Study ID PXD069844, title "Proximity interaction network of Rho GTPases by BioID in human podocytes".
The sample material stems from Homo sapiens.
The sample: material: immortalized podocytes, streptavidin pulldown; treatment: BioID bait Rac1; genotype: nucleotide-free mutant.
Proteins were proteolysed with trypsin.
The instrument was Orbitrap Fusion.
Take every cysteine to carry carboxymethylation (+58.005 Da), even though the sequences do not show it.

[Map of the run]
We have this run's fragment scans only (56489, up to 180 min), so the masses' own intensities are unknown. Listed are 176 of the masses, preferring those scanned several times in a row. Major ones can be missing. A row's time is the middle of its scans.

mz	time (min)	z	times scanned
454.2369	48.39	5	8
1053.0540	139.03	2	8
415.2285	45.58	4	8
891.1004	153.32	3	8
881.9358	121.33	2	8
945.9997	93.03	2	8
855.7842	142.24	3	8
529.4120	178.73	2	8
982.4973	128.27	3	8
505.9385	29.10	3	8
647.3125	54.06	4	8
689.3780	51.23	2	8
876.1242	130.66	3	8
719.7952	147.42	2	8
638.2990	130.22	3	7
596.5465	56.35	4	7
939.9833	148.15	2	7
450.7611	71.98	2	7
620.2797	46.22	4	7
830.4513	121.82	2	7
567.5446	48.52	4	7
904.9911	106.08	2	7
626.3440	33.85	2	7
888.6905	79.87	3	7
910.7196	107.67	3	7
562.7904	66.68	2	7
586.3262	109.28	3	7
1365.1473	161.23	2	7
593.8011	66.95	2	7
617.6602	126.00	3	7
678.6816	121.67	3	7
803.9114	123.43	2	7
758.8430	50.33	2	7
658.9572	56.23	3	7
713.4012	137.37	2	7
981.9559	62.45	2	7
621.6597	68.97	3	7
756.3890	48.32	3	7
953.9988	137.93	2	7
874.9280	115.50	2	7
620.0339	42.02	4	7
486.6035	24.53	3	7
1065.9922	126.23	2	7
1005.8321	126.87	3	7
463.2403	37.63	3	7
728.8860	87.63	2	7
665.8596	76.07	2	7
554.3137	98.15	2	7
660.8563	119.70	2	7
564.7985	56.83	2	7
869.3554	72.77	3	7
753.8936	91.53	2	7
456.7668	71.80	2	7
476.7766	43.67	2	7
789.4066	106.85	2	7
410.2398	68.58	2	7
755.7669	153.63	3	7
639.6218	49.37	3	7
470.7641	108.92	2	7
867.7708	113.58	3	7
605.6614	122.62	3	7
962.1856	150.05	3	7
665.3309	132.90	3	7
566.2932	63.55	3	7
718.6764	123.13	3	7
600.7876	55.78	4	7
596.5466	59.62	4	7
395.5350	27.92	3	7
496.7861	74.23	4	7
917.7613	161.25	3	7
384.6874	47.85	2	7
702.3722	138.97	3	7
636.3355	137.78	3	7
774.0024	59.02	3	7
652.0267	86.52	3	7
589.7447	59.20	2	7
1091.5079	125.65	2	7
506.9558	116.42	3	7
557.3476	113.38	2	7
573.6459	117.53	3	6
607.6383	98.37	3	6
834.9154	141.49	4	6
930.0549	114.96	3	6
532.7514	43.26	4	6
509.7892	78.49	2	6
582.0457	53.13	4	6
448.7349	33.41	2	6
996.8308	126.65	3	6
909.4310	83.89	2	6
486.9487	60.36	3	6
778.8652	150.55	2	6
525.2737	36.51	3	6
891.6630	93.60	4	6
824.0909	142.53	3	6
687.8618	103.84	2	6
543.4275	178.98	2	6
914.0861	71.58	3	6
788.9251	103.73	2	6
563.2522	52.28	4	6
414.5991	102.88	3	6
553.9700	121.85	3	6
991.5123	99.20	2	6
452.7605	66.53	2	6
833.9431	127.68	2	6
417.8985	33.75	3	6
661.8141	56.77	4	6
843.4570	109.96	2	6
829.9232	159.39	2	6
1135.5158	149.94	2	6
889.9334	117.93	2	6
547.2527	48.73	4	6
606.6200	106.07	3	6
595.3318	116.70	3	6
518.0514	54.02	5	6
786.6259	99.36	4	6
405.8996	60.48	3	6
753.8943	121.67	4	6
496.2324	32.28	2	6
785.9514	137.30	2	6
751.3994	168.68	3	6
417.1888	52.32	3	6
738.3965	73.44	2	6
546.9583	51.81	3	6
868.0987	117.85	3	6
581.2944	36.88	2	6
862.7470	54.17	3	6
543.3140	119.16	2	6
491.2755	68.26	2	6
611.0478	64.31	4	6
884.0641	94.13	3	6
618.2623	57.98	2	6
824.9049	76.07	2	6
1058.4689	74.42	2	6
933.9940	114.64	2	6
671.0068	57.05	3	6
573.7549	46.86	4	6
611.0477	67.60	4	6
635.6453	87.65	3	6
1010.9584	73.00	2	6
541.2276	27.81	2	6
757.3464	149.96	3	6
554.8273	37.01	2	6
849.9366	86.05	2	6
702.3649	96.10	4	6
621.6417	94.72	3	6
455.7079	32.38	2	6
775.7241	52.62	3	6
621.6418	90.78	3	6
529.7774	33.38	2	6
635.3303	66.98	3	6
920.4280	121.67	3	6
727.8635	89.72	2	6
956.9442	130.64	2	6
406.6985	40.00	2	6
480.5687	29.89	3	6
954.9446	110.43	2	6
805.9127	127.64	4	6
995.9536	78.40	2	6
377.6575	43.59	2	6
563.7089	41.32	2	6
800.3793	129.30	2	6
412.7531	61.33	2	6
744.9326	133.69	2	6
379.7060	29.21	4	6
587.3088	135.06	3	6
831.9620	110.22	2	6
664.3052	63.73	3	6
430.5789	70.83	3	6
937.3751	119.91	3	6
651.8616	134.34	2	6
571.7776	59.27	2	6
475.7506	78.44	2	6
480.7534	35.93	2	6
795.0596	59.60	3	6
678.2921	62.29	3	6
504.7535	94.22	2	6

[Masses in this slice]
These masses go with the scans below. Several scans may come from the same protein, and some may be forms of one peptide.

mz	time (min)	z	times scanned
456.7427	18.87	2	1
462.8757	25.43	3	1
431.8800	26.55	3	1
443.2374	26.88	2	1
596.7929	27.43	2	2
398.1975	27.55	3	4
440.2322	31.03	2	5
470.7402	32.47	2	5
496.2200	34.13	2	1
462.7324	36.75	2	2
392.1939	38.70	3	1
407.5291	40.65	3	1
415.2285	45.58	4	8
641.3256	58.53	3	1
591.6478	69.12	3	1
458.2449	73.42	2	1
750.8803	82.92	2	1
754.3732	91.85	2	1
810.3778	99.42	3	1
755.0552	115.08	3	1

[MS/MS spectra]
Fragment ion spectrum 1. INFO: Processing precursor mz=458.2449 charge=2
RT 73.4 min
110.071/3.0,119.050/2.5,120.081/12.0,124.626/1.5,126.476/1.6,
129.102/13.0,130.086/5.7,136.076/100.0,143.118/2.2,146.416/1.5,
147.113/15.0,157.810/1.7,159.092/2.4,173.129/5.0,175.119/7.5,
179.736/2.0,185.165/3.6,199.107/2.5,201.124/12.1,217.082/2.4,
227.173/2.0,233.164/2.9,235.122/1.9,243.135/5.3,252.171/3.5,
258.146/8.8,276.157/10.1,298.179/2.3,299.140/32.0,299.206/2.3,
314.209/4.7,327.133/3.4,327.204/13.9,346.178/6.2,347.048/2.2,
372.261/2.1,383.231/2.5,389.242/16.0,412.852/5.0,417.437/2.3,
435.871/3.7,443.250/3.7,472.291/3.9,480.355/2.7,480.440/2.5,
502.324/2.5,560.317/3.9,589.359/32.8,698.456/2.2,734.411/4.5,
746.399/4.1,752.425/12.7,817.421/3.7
Leading candidate: YYSILEK
Match probability: 0.98
Peak annotations:
m/z 129.102: y1-H2O
m/z 130.086: y1-NH3
m/z 136.076: Imm-Y
m/z 147.113: y1
m/z 173.129: int SI-CO
m/z 201.124: int SI
m/z 243.135: int LE
m/z 258.146: y2-H2O
m/z 276.157: y2
m/z 299.140: a2
m/z 314.209: int SIL
m/z 327.133: b2
m/z 389.242: y3
m/z 443.250: int SILE
m/z 502.324: y4
m/z 589.359: y5
m/z 734.411: y6-H2O
m/z 752.425: y6

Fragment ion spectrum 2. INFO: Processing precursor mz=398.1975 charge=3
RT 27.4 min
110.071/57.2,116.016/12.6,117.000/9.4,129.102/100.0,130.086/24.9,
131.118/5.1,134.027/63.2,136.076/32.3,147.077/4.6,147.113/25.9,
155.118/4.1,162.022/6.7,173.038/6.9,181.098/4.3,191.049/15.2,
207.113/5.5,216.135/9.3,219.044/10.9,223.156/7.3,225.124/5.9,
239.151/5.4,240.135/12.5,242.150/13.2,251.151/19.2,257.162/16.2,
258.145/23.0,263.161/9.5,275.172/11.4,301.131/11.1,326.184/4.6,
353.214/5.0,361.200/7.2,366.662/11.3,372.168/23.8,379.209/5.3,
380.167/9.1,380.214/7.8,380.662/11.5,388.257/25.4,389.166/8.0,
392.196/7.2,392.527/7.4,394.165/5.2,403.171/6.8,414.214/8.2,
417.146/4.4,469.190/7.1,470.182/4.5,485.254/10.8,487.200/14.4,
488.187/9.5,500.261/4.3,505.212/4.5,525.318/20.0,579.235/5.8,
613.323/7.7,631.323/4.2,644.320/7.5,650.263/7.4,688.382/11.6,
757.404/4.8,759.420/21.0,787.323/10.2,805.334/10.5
Leading candidate: CGSKAYHLQK
Match probability: 0.99
Peak annotations:
m/z 110.071: Imm-H
m/z 129.102: y1-H2O
m/z 130.086: y1-NH3
m/z 134.027: a1
m/z 136.076: Imm-Y
m/z 147.113: y1
m/z 191.049: a2
m/z 216.135: int SK
m/z 219.044: b2
m/z 223.156: int HL-CO
m/z 242.150: int LQ
m/z 251.151: int HL
m/z 257.162: y2-H2O
m/z 258.145: y2-NH3
m/z 263.161: y4++
m/z 275.172: y2
m/z 301.131: int YH
m/z 372.168: int AYH
m/z 379.209: int HLQ
m/z 380.214: y6++
m/z 388.257: y3
m/z 392.196: p-H2O+++
m/z 392.527: p-NH3+++
m/z 394.165: b7-H2O++
m/z 403.171: b7++
m/z 414.214: int YHL
m/z 417.146: b4-NH3
m/z 485.254: int AYHL
m/z 487.200: b5-H2O
m/z 488.187: b5-NH3
m/z 500.261: int KAYH
m/z 505.212: b5
m/z 525.318: y4
m/z 650.263: b6-H2O
m/z 688.382: y5
m/z 759.420: y6
m/z 787.323: b7-H2O
m/z 805.334: b7

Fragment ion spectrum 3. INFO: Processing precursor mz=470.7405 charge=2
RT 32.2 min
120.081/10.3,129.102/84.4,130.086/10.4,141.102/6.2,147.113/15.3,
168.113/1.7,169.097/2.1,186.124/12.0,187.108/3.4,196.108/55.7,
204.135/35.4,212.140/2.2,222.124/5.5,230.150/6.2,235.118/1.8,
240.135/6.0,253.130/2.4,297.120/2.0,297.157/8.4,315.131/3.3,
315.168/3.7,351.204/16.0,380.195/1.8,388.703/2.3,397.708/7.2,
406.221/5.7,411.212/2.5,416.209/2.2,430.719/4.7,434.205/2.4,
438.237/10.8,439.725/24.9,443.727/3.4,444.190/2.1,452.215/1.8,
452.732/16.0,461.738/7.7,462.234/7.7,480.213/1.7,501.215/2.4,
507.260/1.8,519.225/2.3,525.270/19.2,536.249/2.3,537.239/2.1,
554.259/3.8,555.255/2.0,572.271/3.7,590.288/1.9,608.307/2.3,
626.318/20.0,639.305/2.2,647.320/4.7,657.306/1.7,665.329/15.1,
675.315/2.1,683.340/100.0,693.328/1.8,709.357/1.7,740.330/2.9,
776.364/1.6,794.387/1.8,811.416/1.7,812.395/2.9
Leading candidate: (fo)-TKGTSSFGK
Match probability: 0.90
Peak annotations:
m/z 120.081: Imm-F
m/z 129.102: y1-H2O
m/z 130.086: y1-NH3
m/z 147.113: y1
m/z 186.124: y2-H2O
m/z 187.108: y2-NH3
m/z 204.135: y2
m/z 230.150: a2
m/z 240.135: b2-H2O
m/z 297.157: b3-H2O
m/z 315.168: b3
m/z 351.204: y3
m/z 397.708: y8-NH3++
m/z 406.221: y8++
m/z 438.237: y4
m/z 461.738: p-H2O++
m/z 462.234: p-NH3++
m/z 507.260: y5-H2O
m/z 525.270: y5
m/z 572.271: b6-H2O
m/z 608.307: y6-H2O
m/z 626.318: y6
m/z 665.329: y7-H2O
m/z 683.340: y7
m/z 776.364: b8-H2O

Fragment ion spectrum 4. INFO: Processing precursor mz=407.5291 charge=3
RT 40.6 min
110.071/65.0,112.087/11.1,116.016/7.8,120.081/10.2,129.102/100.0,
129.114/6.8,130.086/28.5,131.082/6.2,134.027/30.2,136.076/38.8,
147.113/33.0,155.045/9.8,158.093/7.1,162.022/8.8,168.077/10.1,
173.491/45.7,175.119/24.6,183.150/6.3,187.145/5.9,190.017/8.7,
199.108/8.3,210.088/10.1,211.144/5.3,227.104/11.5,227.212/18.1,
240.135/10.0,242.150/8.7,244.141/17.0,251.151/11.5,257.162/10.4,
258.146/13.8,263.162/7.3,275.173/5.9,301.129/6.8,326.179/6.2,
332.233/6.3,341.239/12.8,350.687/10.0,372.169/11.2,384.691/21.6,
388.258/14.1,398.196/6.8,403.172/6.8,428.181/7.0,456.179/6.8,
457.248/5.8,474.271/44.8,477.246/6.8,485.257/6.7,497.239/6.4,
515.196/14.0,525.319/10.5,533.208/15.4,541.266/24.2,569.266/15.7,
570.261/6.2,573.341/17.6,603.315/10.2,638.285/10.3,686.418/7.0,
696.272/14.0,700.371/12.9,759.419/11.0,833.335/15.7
Compared with scan 2, the neutral mass is about 27.99 Da heavier. Shared peaks include that scan's y1, y2, y3, y4, y4++ and y6. Moved by the same mass: scan 2's b5 to 533.208, b7 to 833.335.
Leading candidate: (fo)-CGSKAYHLQK
Match probability: 0.80
Close rivals: CGS(fo)KAYHLQK (0.05)
The fragments leave the site open.
Peak annotations, taking the likeliest candidate:
m/z 110.071: Imm-H
m/z 129.102: y1-H2O
m/z 130.086: y1-NH3
m/z 136.076: Imm-Y
m/z 147.113: y1
m/z 162.022: a1
m/z 190.017: b1
m/z 257.162: y2-H2O
m/z 258.146: y2-NH3
m/z 263.162: y4++
m/z 275.173: y2
m/z 372.169: int AYH
m/z 388.258: y3
m/z 485.257: int AYHL
m/z 515.196: b5-H2O
m/z 525.319: y4
m/z 533.208: b5
m/z 696.272: b6
m/z 759.419: y6
m/z 833.335: b7

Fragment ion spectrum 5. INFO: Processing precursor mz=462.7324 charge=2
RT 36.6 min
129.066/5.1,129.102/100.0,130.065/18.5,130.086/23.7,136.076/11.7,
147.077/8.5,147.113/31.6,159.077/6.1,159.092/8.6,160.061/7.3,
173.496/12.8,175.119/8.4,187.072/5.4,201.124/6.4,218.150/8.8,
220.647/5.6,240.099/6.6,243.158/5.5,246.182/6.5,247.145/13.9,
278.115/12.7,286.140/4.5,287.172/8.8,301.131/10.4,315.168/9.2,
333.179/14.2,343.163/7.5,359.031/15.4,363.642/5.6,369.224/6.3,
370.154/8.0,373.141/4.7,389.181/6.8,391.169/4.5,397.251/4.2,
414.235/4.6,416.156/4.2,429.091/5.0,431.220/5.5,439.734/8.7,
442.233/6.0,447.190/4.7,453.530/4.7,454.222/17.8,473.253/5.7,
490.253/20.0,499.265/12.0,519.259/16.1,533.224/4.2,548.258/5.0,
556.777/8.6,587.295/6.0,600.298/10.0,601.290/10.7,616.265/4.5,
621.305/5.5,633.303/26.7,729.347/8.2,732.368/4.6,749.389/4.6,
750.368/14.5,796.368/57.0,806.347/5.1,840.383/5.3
Leading candidate: KYNWS(fo)AK
Match probability: 0.90
Peak annotations:
m/z 129.102: y1-H2O
m/z 130.086: y1-NH3
m/z 136.076: Imm-Y
m/z 147.113: y1
m/z 159.092: Imm-W
m/z 201.124: y2-NH3
m/z 218.150: y2
m/z 315.168: y3-H2O
m/z 333.179: y3
m/z 389.181: b3-NH3
m/z 416.156: int NWS(fo)
m/z 454.222: p-NH3++
m/z 519.259: y4
m/z 633.303: y5
m/z 796.368: y6

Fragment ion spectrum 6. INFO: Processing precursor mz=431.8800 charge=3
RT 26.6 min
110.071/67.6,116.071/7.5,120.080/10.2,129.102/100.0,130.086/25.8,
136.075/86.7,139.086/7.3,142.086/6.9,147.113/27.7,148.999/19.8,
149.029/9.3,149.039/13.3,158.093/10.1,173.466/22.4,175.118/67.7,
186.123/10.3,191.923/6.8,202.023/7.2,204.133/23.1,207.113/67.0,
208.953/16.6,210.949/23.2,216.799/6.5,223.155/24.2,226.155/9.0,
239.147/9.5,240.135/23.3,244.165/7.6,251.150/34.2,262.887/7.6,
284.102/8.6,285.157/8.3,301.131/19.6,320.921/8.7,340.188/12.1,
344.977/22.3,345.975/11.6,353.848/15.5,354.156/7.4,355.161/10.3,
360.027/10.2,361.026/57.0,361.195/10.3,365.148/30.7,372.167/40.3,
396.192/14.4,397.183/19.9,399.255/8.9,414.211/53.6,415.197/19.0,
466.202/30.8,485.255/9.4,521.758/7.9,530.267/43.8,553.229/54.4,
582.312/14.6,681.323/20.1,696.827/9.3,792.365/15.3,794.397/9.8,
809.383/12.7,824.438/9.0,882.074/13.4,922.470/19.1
Leading candidate: AYHLQKSTCGK
Match probability: 0.99
Peak annotations:
m/z 110.071: Imm-H
m/z 129.102: y1-H2O
m/z 130.086: y1-NH3
m/z 136.075: Imm-Y
m/z 147.113: y1
m/z 186.123: y2-H2O
m/z 204.133: y2
m/z 207.113: a2
m/z 223.155: int HL-CO
m/z 251.150: int HL
m/z 301.131: int YH
m/z 353.848: y9+++
m/z 354.156: b3-H2O
m/z 365.148: y3
m/z 372.167: b3
m/z 396.192: y7-H2O++
m/z 414.211: int YHL
m/z 466.202: y4
m/z 485.255: b4
m/z 521.758: y9-NH3++
m/z 530.267: y9++
m/z 553.229: y5
m/z 681.323: y6
m/z 792.365: y7-NH3
m/z 809.383: y7
m/z 922.470: y8

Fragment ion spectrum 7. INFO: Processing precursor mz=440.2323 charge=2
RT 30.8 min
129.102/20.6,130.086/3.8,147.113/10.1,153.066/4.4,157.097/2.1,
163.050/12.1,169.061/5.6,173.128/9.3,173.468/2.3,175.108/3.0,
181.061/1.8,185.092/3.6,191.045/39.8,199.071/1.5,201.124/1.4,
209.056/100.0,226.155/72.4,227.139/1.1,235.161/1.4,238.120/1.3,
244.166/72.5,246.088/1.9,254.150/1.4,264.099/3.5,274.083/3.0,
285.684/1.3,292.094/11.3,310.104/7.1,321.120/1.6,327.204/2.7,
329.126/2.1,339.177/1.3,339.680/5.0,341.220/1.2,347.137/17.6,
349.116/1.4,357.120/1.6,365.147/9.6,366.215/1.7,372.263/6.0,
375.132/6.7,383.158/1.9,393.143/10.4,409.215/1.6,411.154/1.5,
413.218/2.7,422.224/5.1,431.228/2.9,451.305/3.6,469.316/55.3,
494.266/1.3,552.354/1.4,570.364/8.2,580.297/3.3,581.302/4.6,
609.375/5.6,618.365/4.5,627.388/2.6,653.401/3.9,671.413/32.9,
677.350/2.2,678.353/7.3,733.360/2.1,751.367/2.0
Leading candidate: EGTTPKPK plus a sodium ion in place of a proton (+21.982 Da), site not determined
Match probability: 0.90
Peak annotations:
m/z 129.102: y1-H2O
m/z 130.086: y1-NH3
m/z 147.113: y1
m/z 181.061: a2
m/z 191.045: b2-H2O
m/z 209.056: b2
m/z 226.155: y2-H2O
m/z 227.139: y2-NH3
m/z 235.161: y4++
m/z 244.166: y2
m/z 285.684: y5++
m/z 292.094: b3-H2O
m/z 310.104: b3
m/z 327.204: y6-H2O++
m/z 372.263: y3
m/z 383.158: a4
m/z 393.143: b4-H2O
m/z 411.154: b4
m/z 431.228: p-H2O++
m/z 451.305: y4-H2O
m/z 469.316: y4
m/z 552.354: y5-H2O
m/z 570.364: y5
m/z 653.401: y6-H2O
m/z 671.413: y6
m/z 733.360: b7

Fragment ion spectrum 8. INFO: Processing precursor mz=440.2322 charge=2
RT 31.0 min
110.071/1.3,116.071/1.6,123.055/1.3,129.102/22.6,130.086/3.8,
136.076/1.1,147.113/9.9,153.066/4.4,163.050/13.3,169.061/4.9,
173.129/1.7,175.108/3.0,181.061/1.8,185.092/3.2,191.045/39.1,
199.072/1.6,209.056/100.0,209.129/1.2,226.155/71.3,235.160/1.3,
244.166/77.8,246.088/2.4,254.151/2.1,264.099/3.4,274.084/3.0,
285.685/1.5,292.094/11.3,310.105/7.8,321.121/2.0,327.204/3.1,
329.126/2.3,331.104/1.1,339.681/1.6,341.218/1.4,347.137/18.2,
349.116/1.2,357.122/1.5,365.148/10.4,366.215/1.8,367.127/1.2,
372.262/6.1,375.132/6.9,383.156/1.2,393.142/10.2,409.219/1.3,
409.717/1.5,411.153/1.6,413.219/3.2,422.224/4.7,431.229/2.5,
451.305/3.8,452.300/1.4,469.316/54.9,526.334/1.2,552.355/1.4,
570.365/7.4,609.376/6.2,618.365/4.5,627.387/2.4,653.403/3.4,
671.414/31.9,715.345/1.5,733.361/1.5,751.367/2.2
Same precursor as scan 7 and at about the same time. Shared peaks include that scan's y1, y2, y3, y4, y4++, y5, y5++ and y6.
Leading candidate: EGTTPKPK, carrying a sodium ion in place of a proton (+21.982 Da) at an undetermined site
Match probability: 0.90
Peak annotations:
m/z 129.102: y1-H2O
m/z 130.086: y1-NH3
m/z 147.113: y1
m/z 181.061: a2
m/z 191.045: b2-H2O
m/z 209.056: b2
m/z 226.155: y2-H2O
m/z 235.160: y4++
m/z 244.166: y2
m/z 285.685: y5++
m/z 292.094: b3-H2O
m/z 310.105: b3
m/z 327.204: y6-H2O++
m/z 372.262: y3
m/z 383.156: a4
m/z 393.142: b4-H2O
m/z 411.153: b4
m/z 431.229: p-H2O++
m/z 451.305: y4-H2O
m/z 469.316: y4
m/z 552.355: y5-H2O
m/z 570.365: y5
m/z 653.403: y6-H2O
m/z 671.414: y6
m/z 715.345: b7-H2O
m/z 733.361: b7

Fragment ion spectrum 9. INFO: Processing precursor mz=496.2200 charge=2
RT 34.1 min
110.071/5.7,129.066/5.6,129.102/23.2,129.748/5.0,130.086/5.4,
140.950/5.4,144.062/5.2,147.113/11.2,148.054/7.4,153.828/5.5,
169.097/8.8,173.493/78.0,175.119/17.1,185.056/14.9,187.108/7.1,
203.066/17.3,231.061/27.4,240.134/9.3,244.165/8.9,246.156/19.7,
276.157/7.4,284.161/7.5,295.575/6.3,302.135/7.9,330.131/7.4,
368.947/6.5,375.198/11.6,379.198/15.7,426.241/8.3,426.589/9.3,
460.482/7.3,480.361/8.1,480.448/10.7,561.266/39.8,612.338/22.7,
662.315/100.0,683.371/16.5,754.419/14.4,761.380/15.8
Leading candidate: DDVTGEEAR
Match probability: 0.99
Peak annotations:
m/z 175.119: y1
m/z 203.066: a2
m/z 231.061: b2
m/z 246.156: y2
m/z 302.135: a3
m/z 330.131: b3
m/z 375.198: y3
m/z 561.266: y5
m/z 662.315: y6
m/z 761.380: y7

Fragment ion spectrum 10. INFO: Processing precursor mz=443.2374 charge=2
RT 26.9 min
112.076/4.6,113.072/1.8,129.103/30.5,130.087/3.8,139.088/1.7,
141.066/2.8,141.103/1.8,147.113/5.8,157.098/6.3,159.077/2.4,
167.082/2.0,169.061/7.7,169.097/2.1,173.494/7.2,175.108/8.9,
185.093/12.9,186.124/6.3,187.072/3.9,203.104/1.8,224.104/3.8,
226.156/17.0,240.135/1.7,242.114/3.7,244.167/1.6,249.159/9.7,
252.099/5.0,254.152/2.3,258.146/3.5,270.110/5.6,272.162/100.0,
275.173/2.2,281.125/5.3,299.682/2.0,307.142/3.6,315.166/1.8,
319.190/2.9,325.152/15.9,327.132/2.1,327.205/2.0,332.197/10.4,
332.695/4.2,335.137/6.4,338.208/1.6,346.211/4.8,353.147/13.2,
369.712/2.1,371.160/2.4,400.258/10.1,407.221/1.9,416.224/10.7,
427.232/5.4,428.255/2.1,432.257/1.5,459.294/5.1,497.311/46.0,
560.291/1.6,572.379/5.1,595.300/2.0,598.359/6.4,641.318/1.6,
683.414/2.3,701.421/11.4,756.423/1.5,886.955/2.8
Leading candidate: EGTTPK(fo)PK
Match probability: 0.75
Close rivals: none of these (0.25)
Peak annotations:
m/z 129.103: y1-H2O
m/z 130.087: y1-NH3
m/z 147.113: y1
m/z 159.077: a2
m/z 169.061: b2-H2O
m/z 187.072: b2
m/z 226.156: y2-H2O
m/z 244.167: y2
m/z 249.159: y4++
m/z 270.110: b3-H2O
m/z 299.682: y5++
m/z 369.712: y7-H2O++
m/z 371.160: b4-H2O
m/z 400.258: y3
m/z 497.311: y4
m/z 598.359: y5
m/z 756.423: y7

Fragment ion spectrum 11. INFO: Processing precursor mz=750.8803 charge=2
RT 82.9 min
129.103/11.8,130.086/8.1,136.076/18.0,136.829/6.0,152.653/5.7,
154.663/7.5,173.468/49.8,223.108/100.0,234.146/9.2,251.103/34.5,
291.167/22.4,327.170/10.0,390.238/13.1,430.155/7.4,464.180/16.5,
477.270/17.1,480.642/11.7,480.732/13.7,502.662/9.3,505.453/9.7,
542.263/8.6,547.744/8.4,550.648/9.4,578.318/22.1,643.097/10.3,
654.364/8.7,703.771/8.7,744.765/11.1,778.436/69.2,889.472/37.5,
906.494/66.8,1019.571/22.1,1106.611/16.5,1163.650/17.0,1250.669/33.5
Leading candidate: SYSGSIQSLTSVGSK
Match probability: 0.99
Peak annotations:
m/z 129.103: y1-H2O
m/z 130.086: y1-NH3
m/z 136.076: Imm-Y
m/z 223.108: a2
m/z 234.146: y2
m/z 251.103: b2
m/z 291.167: y3
m/z 390.238: y4
m/z 464.180: b5-H2O
m/z 477.270: y5
m/z 578.318: y6
m/z 778.436: y8
m/z 889.472: y9-NH3
m/z 906.494: y9
m/z 1019.571: y10
m/z 1106.611: y11
m/z 1250.669: y13

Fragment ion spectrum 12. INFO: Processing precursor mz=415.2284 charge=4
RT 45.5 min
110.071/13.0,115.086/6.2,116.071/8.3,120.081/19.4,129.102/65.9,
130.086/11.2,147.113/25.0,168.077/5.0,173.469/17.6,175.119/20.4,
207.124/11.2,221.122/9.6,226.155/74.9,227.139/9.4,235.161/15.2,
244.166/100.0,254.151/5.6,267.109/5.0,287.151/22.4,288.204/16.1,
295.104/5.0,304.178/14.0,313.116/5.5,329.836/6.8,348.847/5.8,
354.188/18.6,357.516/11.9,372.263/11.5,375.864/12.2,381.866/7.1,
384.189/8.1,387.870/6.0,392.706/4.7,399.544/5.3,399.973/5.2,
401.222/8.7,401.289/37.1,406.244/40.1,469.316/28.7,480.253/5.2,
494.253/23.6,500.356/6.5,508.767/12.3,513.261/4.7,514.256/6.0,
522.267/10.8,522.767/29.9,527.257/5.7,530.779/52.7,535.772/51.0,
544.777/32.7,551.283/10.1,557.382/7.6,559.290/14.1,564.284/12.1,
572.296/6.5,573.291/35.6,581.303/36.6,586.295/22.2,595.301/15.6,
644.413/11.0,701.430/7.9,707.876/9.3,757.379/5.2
Relative to scan 7, the neutral mass is about 778.43 Da heavier. The peaks in common include scan 7's y1, y2, y3, y4 and y4++.
Leading candidate: FRHGFREGTTPKPK
Match probability: 0.99
Peak annotations:
m/z 110.071: Imm-H
m/z 120.081: Imm-F
m/z 129.102: y1-H2O
m/z 130.086: y1-NH3
m/z 147.113: y1
m/z 221.122: b3++
m/z 226.155: y2-H2O
m/z 227.139: y2-NH3
m/z 235.161: y4++
m/z 244.166: y2
m/z 287.151: b2-NH3
m/z 304.178: b2
m/z 329.836: b8+++
m/z 372.263: y3
m/z 392.706: b6-NH3++
m/z 401.222: b6++
m/z 469.316: y4
m/z 480.253: b4-H2O
m/z 494.253: b8++
m/z 535.772: b9-H2O++
m/z 544.777: b9++
m/z 586.295: b10-H2O++
m/z 595.301: b10++
m/z 707.876: b12++

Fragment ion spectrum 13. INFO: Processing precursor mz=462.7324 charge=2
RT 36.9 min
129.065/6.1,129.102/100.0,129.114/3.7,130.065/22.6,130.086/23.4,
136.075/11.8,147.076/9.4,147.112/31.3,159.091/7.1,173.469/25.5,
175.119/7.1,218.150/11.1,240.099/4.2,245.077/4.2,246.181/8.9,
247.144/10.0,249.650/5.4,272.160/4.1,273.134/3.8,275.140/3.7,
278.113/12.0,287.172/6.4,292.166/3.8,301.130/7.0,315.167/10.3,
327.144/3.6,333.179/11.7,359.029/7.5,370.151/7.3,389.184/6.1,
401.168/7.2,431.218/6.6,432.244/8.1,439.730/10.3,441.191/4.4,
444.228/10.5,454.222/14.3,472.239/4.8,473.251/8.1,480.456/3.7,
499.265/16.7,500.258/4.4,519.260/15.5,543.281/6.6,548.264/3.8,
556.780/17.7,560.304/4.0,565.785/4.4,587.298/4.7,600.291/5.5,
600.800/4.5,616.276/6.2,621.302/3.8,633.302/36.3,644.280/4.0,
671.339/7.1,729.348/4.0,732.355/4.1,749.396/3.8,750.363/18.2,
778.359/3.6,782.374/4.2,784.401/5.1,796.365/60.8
Same precursor as scan 5 and at about the same time. Recurring here: that scan's y1, y2, y3, y4, y5 and y6.
Leading candidate: KYNWS(fo)AK
Match probability: 0.90
Peak annotations:
m/z 129.102: y1-H2O
m/z 130.086: y1-NH3
m/z 136.075: Imm-Y
m/z 147.112: y1
m/z 159.091: Imm-W
m/z 218.150: y2
m/z 275.140: b2-NH3
m/z 292.166: b2
m/z 315.167: y3-H2O
m/z 333.179: y3
m/z 389.184: b3-NH3
m/z 454.222: p-NH3++
m/z 519.260: y4
m/z 616.276: y5-NH3
m/z 633.302: y5
m/z 750.363: a6
m/z 778.359: b6
m/z 796.365: y6

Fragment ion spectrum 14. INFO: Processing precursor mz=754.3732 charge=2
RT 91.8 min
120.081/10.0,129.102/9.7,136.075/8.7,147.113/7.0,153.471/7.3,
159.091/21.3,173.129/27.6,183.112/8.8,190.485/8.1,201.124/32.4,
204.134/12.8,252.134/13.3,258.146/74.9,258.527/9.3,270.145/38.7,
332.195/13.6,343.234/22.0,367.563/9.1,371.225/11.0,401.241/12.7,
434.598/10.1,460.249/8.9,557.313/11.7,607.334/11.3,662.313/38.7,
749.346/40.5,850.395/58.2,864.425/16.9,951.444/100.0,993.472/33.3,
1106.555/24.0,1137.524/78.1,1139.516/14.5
Leading candidate: SLGLWTTSPESSSR
Match probability: 0.99
Peak annotations:
m/z 159.091: Imm-W
m/z 173.129: a2
m/z 183.112: b2-H2O
m/z 201.124: b2
m/z 258.146: b3
m/z 557.313: b5
m/z 662.313: y6
m/z 749.346: y7
m/z 850.395: y8
m/z 951.444: y9
m/z 1137.524: y10
Apparently also in the isolation window: ISSLLEEQFQQGK/2 at m/z 753.89, with y1 147.113, y2 204.134, y3 332.195, b4 401.241, y7 864.425, y8 993.472, y9 1106.555

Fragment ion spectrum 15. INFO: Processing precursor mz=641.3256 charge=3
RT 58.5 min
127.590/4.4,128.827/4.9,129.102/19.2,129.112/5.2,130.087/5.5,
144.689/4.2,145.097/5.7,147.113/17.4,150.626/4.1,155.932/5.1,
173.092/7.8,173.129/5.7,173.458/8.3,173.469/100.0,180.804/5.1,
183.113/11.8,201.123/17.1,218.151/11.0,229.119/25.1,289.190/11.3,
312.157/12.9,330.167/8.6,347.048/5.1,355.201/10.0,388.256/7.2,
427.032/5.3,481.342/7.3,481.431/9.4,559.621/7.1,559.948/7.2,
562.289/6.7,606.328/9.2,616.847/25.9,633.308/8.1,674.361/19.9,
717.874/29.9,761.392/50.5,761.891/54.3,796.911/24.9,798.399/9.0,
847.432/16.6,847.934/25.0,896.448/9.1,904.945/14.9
Leading candidate: LDTASSN(deam)GYQRPGSVVAAK
Match probability: 0.95
Peak annotations:
m/z 129.102: y1-H2O
m/z 130.087: y1-NH3
m/z 145.097: y3++
m/z 147.113: y1
m/z 173.092: int TA
m/z 201.123: a2
m/z 218.151: y2
m/z 229.119: b2
m/z 289.190: y3
m/z 312.157: b3-H2O
m/z 330.167: b3
m/z 388.256: y4
m/z 616.847: y12++
m/z 674.361: y13++
m/z 717.874: y14++
m/z 761.392: y15++
m/z 761.891: y15++ M+1
m/z 796.911: y16++
m/z 847.432: y17++
m/z 847.934: y17++ M+1
m/z 904.945: y18++

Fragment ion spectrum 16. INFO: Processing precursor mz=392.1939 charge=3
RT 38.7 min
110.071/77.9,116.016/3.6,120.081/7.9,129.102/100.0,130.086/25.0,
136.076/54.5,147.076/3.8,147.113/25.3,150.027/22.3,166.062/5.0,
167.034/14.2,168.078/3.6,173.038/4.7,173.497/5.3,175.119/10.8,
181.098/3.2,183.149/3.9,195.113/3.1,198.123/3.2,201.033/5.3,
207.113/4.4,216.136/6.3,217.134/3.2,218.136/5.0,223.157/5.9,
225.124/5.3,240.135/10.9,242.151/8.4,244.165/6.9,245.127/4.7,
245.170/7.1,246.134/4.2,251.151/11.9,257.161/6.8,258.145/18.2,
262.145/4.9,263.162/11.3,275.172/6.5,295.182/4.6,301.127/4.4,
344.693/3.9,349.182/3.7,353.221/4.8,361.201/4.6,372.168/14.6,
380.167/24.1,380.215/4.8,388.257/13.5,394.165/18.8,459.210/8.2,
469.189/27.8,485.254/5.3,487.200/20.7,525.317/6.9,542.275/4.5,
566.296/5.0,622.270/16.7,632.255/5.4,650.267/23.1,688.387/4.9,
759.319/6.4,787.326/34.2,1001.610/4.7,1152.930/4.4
Against scan 2, the neutral mass is about 18.01 Da lighter. Recurring here: that scan's y1, y2, y3, y4, y4++, y5 and y6++. Shifted by that mass, divided by the ion's charge: scan 2's b5 to 487.200, b7 to 787.326, b7++ to 394.165.
Leading candidate: CGS(-h2o)KAYHLQK
Match probability: 0.80
Close rivals: none of these (0.20)
Peak annotations:
m/z 110.071: Imm-H
m/z 129.102: y1-H2O
m/z 130.086: y1-NH3
m/z 136.076: Imm-Y
m/z 147.113: y1
m/z 198.123: int S(-h2o)K
m/z 201.033: b2-H2O
m/z 223.157: int HL-CO
m/z 242.151: int LQ
m/z 251.151: int HL
m/z 257.161: y2-H2O
m/z 258.145: y2-NH3
m/z 263.162: y4++
m/z 275.172: y2
m/z 344.693: y5++
m/z 372.168: int AYH
m/z 380.215: y6++
m/z 388.257: y3
m/z 394.165: b7++
m/z 469.189: b5-H2O
m/z 485.254: int AYHL
m/z 487.200: b5
m/z 525.317: y4
m/z 542.275: int YHLQ
m/z 622.270: a6
m/z 632.255: b6-H2O
m/z 650.267: b6
m/z 688.387: y5
m/z 787.326: b7

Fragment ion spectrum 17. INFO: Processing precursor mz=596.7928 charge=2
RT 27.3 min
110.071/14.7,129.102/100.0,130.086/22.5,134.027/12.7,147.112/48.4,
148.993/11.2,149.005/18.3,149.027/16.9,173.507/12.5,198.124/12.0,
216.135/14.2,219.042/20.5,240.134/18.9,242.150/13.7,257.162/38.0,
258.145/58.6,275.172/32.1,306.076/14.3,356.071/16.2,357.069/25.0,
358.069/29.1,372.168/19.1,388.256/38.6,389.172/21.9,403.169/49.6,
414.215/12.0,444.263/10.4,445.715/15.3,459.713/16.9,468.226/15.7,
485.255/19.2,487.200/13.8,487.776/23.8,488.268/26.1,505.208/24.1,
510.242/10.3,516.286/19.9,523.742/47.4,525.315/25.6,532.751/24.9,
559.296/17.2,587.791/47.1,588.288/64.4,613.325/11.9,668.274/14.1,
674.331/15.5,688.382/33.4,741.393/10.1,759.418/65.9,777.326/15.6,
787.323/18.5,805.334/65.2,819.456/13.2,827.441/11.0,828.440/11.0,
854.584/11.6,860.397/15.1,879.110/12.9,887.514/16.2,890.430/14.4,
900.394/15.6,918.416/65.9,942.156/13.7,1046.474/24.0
Same neutral mass as scan 2, at another charge and at about the same time. Shared peaks include scan 2's b7, b7++, y1, y2, y3, y4, y5 and y6.
Leading candidate: CGSKAYHLQK
Match probability: 0.99
Peak annotations:
m/z 110.071: Imm-H
m/z 129.102: y1-H2O
m/z 130.086: y1-NH3
m/z 134.027: a1
m/z 147.112: y1
m/z 198.124: int SK-H2O
m/z 216.135: int SK
m/z 219.042: b2
m/z 242.150: int LQ
m/z 257.162: y2-H2O
m/z 258.145: y2-NH3
m/z 275.172: y2
m/z 306.076: b3
m/z 372.168: int AYH
m/z 388.256: y3
m/z 403.169: b7++
m/z 414.215: int YHL
m/z 444.263: y7++
m/z 459.713: b8++
m/z 485.255: int AYHL
m/z 487.200: b5-H2O
m/z 487.776: y8++
m/z 505.208: b5
m/z 516.286: y9++
m/z 523.742: b9++
m/z 525.315: y4
m/z 587.791: p-H2O++
m/z 588.288: p-NH3++
m/z 668.274: b6
m/z 688.382: y5
m/z 759.418: y6
m/z 787.323: b7-H2O
m/z 805.334: b7
m/z 887.514: y7
m/z 900.394: b8-H2O
m/z 918.416: b8
m/z 1046.474: b9

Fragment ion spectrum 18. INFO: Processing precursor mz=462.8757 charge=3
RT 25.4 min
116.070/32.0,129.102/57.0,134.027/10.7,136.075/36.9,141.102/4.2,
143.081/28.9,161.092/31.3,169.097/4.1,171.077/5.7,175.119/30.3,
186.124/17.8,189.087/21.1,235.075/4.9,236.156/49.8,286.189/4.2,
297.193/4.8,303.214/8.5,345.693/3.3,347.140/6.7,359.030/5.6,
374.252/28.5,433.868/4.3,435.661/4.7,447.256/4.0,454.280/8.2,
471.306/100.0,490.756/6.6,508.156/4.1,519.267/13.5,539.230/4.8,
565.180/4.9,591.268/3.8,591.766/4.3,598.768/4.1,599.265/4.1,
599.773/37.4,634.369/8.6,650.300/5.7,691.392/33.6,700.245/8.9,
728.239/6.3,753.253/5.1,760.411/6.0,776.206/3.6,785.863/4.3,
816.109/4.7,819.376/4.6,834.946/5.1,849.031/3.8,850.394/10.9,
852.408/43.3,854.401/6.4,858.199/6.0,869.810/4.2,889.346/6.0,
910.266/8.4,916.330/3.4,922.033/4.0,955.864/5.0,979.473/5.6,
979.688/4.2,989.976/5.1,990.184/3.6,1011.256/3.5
Leading candidate: STCGKCGYPAKR
Match probability: 0.99
Peak annotations:
m/z 136.075: Imm-Y
m/z 141.102: int PA-CO
m/z 161.092: a2
m/z 169.097: int PA
m/z 171.077: b2-H2O
m/z 175.119: y1
m/z 186.124: int GK
m/z 189.087: b2
m/z 236.156: y4++
m/z 286.189: y2-NH3
m/z 297.193: int PAK
m/z 303.214: y2
m/z 347.140: int CGK
m/z 374.252: y3
m/z 433.868: y11+++
m/z 454.280: y4-NH3
m/z 471.306: y4
m/z 490.756: y8++
m/z 508.156: int CGKC
m/z 519.267: y9++
m/z 591.268: y10-NH3++
m/z 591.766: y10-NH3++ M+1
m/z 599.773: y10++
m/z 634.369: y5
m/z 650.300: y11++
m/z 691.392: y6
m/z 753.253: b7
m/z 852.408: y7
m/z 916.330: b8

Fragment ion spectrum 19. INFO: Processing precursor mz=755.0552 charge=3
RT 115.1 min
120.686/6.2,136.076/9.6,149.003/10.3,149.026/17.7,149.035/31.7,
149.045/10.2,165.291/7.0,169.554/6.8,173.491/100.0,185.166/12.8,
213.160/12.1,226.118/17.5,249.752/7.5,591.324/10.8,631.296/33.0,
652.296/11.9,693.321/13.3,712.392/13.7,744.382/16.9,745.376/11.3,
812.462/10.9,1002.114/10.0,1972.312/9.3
Leading candidate: no peptide assigned

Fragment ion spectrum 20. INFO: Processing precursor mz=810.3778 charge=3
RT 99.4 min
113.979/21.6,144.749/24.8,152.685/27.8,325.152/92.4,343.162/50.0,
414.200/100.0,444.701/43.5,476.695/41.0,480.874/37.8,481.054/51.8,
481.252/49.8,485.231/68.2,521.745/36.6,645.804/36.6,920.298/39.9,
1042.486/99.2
Leading candidate: (ac)-AASAAAASAAAASAASGSPGPGEGSAGGEK
Match probability: 0.60
Close rivals: none of these (0.40)
Peak annotations:
m/z 325.152: b4-H2O
m/z 343.162: b4
m/z 414.200: b5
m/z 444.701: y10++
m/z 485.231: b6
m/z 521.745: y12++
m/z 1042.486: y12

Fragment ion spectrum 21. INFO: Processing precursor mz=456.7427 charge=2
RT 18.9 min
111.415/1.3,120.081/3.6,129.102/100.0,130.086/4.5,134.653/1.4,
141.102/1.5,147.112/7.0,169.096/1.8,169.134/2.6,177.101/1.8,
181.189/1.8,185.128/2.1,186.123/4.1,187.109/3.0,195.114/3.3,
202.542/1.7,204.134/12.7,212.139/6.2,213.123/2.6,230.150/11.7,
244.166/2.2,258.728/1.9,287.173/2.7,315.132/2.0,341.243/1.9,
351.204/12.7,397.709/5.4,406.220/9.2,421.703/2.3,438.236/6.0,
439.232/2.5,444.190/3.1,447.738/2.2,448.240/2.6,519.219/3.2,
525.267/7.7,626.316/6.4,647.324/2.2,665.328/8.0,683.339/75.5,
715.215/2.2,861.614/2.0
Compared with scan 3, the neutral mass is about 28.00 Da lighter. The peaks in common include scan 3's y1, y2, y3, y4, y5, y6, y7 and y8++. Moved by the same mass: scan 3's b3 to 287.173.
Leading candidate: TKGTSSFGK
Match probability: 0.99
Peak annotations:
m/z 120.081: Imm-F
m/z 129.102: y1-H2O
m/z 130.086: y1-NH3
m/z 147.112: y1
m/z 186.123: y2-H2O
m/z 187.109: y2-NH3
m/z 204.134: y2
m/z 212.139: b2-H2O
m/z 213.123: b2-NH3
m/z 230.150: b2
m/z 287.173: b3
m/z 351.204: y3
m/z 397.709: y8-NH3++
m/z 406.220: y8++
m/z 438.236: y4
m/z 447.738: p-H2O++
m/z 448.240: p-H2O++ M+1
m/z 525.267: y5
m/z 626.316: y6
m/z 665.328: y7-H2O
m/z 683.339: y7

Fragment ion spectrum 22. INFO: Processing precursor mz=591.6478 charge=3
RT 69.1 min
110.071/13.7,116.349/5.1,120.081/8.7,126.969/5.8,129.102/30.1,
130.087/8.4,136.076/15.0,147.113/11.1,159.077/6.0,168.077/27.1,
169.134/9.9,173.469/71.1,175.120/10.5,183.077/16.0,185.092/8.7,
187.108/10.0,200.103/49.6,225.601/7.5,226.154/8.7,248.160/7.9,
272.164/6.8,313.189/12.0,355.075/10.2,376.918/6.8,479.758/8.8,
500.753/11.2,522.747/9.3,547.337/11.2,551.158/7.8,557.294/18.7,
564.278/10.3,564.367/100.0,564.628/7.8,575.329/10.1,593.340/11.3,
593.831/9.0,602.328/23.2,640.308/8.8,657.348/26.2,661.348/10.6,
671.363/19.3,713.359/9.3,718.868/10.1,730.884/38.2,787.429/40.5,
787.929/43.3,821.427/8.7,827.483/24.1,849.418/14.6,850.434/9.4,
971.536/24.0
Leading candidate: AQLFENVGSPKPVSSGR
Match probability: 0.90
Peak annotations:
m/z 120.081: Imm-F
m/z 175.120: y1
m/z 183.077: b2-NH3
m/z 200.103: b2
m/z 313.189: b3
m/z 602.328: y6
m/z 657.348: y13++
m/z 730.884: y14++
m/z 787.429: y15++
m/z 787.929: y15++ M+1
m/z 827.483: y8
m/z 971.536: y10

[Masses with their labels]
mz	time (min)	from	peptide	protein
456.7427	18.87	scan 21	TKGTSSFGK	RPL37
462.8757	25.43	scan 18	STCGKCGYPAKR	RPL37
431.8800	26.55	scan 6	AYHLQKSTCGK	RPL37
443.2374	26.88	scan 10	EGTTPK(fo)PK (uncertain)	RPL37, if the peptide is right
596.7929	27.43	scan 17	CGSKAYHLQK	RPL37
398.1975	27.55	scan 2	CGSKAYHLQK	RPL37
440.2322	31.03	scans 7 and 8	EGTTPKPK with a sodium ion in place of a proton (+21.982 Da) (unlocalised)	RPL37
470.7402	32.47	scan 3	(fo)-TKGTSSFGK	RPL37
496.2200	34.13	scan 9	DDVTGEEAR	PTK7
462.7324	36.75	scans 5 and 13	KYNWS(fo)AK	RPL37
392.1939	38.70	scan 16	CGS(-h2o)KAYHLQK (uncertain)	RPL37, if the peptide is right
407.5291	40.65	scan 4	(fo)-CGSKAYHLQK (site uncertain)	RPL37
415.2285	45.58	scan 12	FRHGFREGTTPKPK	RPL37
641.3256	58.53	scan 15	LDTASSN(deam)GYQRPGSVVAAK	ARHGAP42
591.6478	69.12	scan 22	AQLFENVGSPKPVSSGR	ARHGAP42
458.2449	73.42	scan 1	YYSILEK	ARHGAP42 (or a close relative)
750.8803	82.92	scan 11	SYSGSIQSLTSVGSK	ARHGAP42
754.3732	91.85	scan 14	SLGLWTTSPESSSR	ARHGAP42
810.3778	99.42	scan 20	(ac)-AASAAAASAAAASAASGSPGPGEGSAGGEK (uncertain)	TRIM28, if the peptide is right
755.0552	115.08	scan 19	unassigned	-

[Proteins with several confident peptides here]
- Scans 1, 11, 14, 15 and 22: 5 peptides of Rho GTPase-activating protein 42 (ARHGAP42, A6NI28). These scans cover residues 141-147, 676-689, 749-763 and 784-819 of its 874 residues. 1 of the peptides could also come from a close relative.
- Scans 2, 3, 4, 5, 6, 7, 8, 12, 13, 17, 18 and 21: 7 peptides of Large ribosomal subunit protein eL37 (RPL37, P61927). These scans cover residues 2-10, 22-43, 46-52 and 74-87 of its 97 residues. Scans 10 and 16 may belong here too.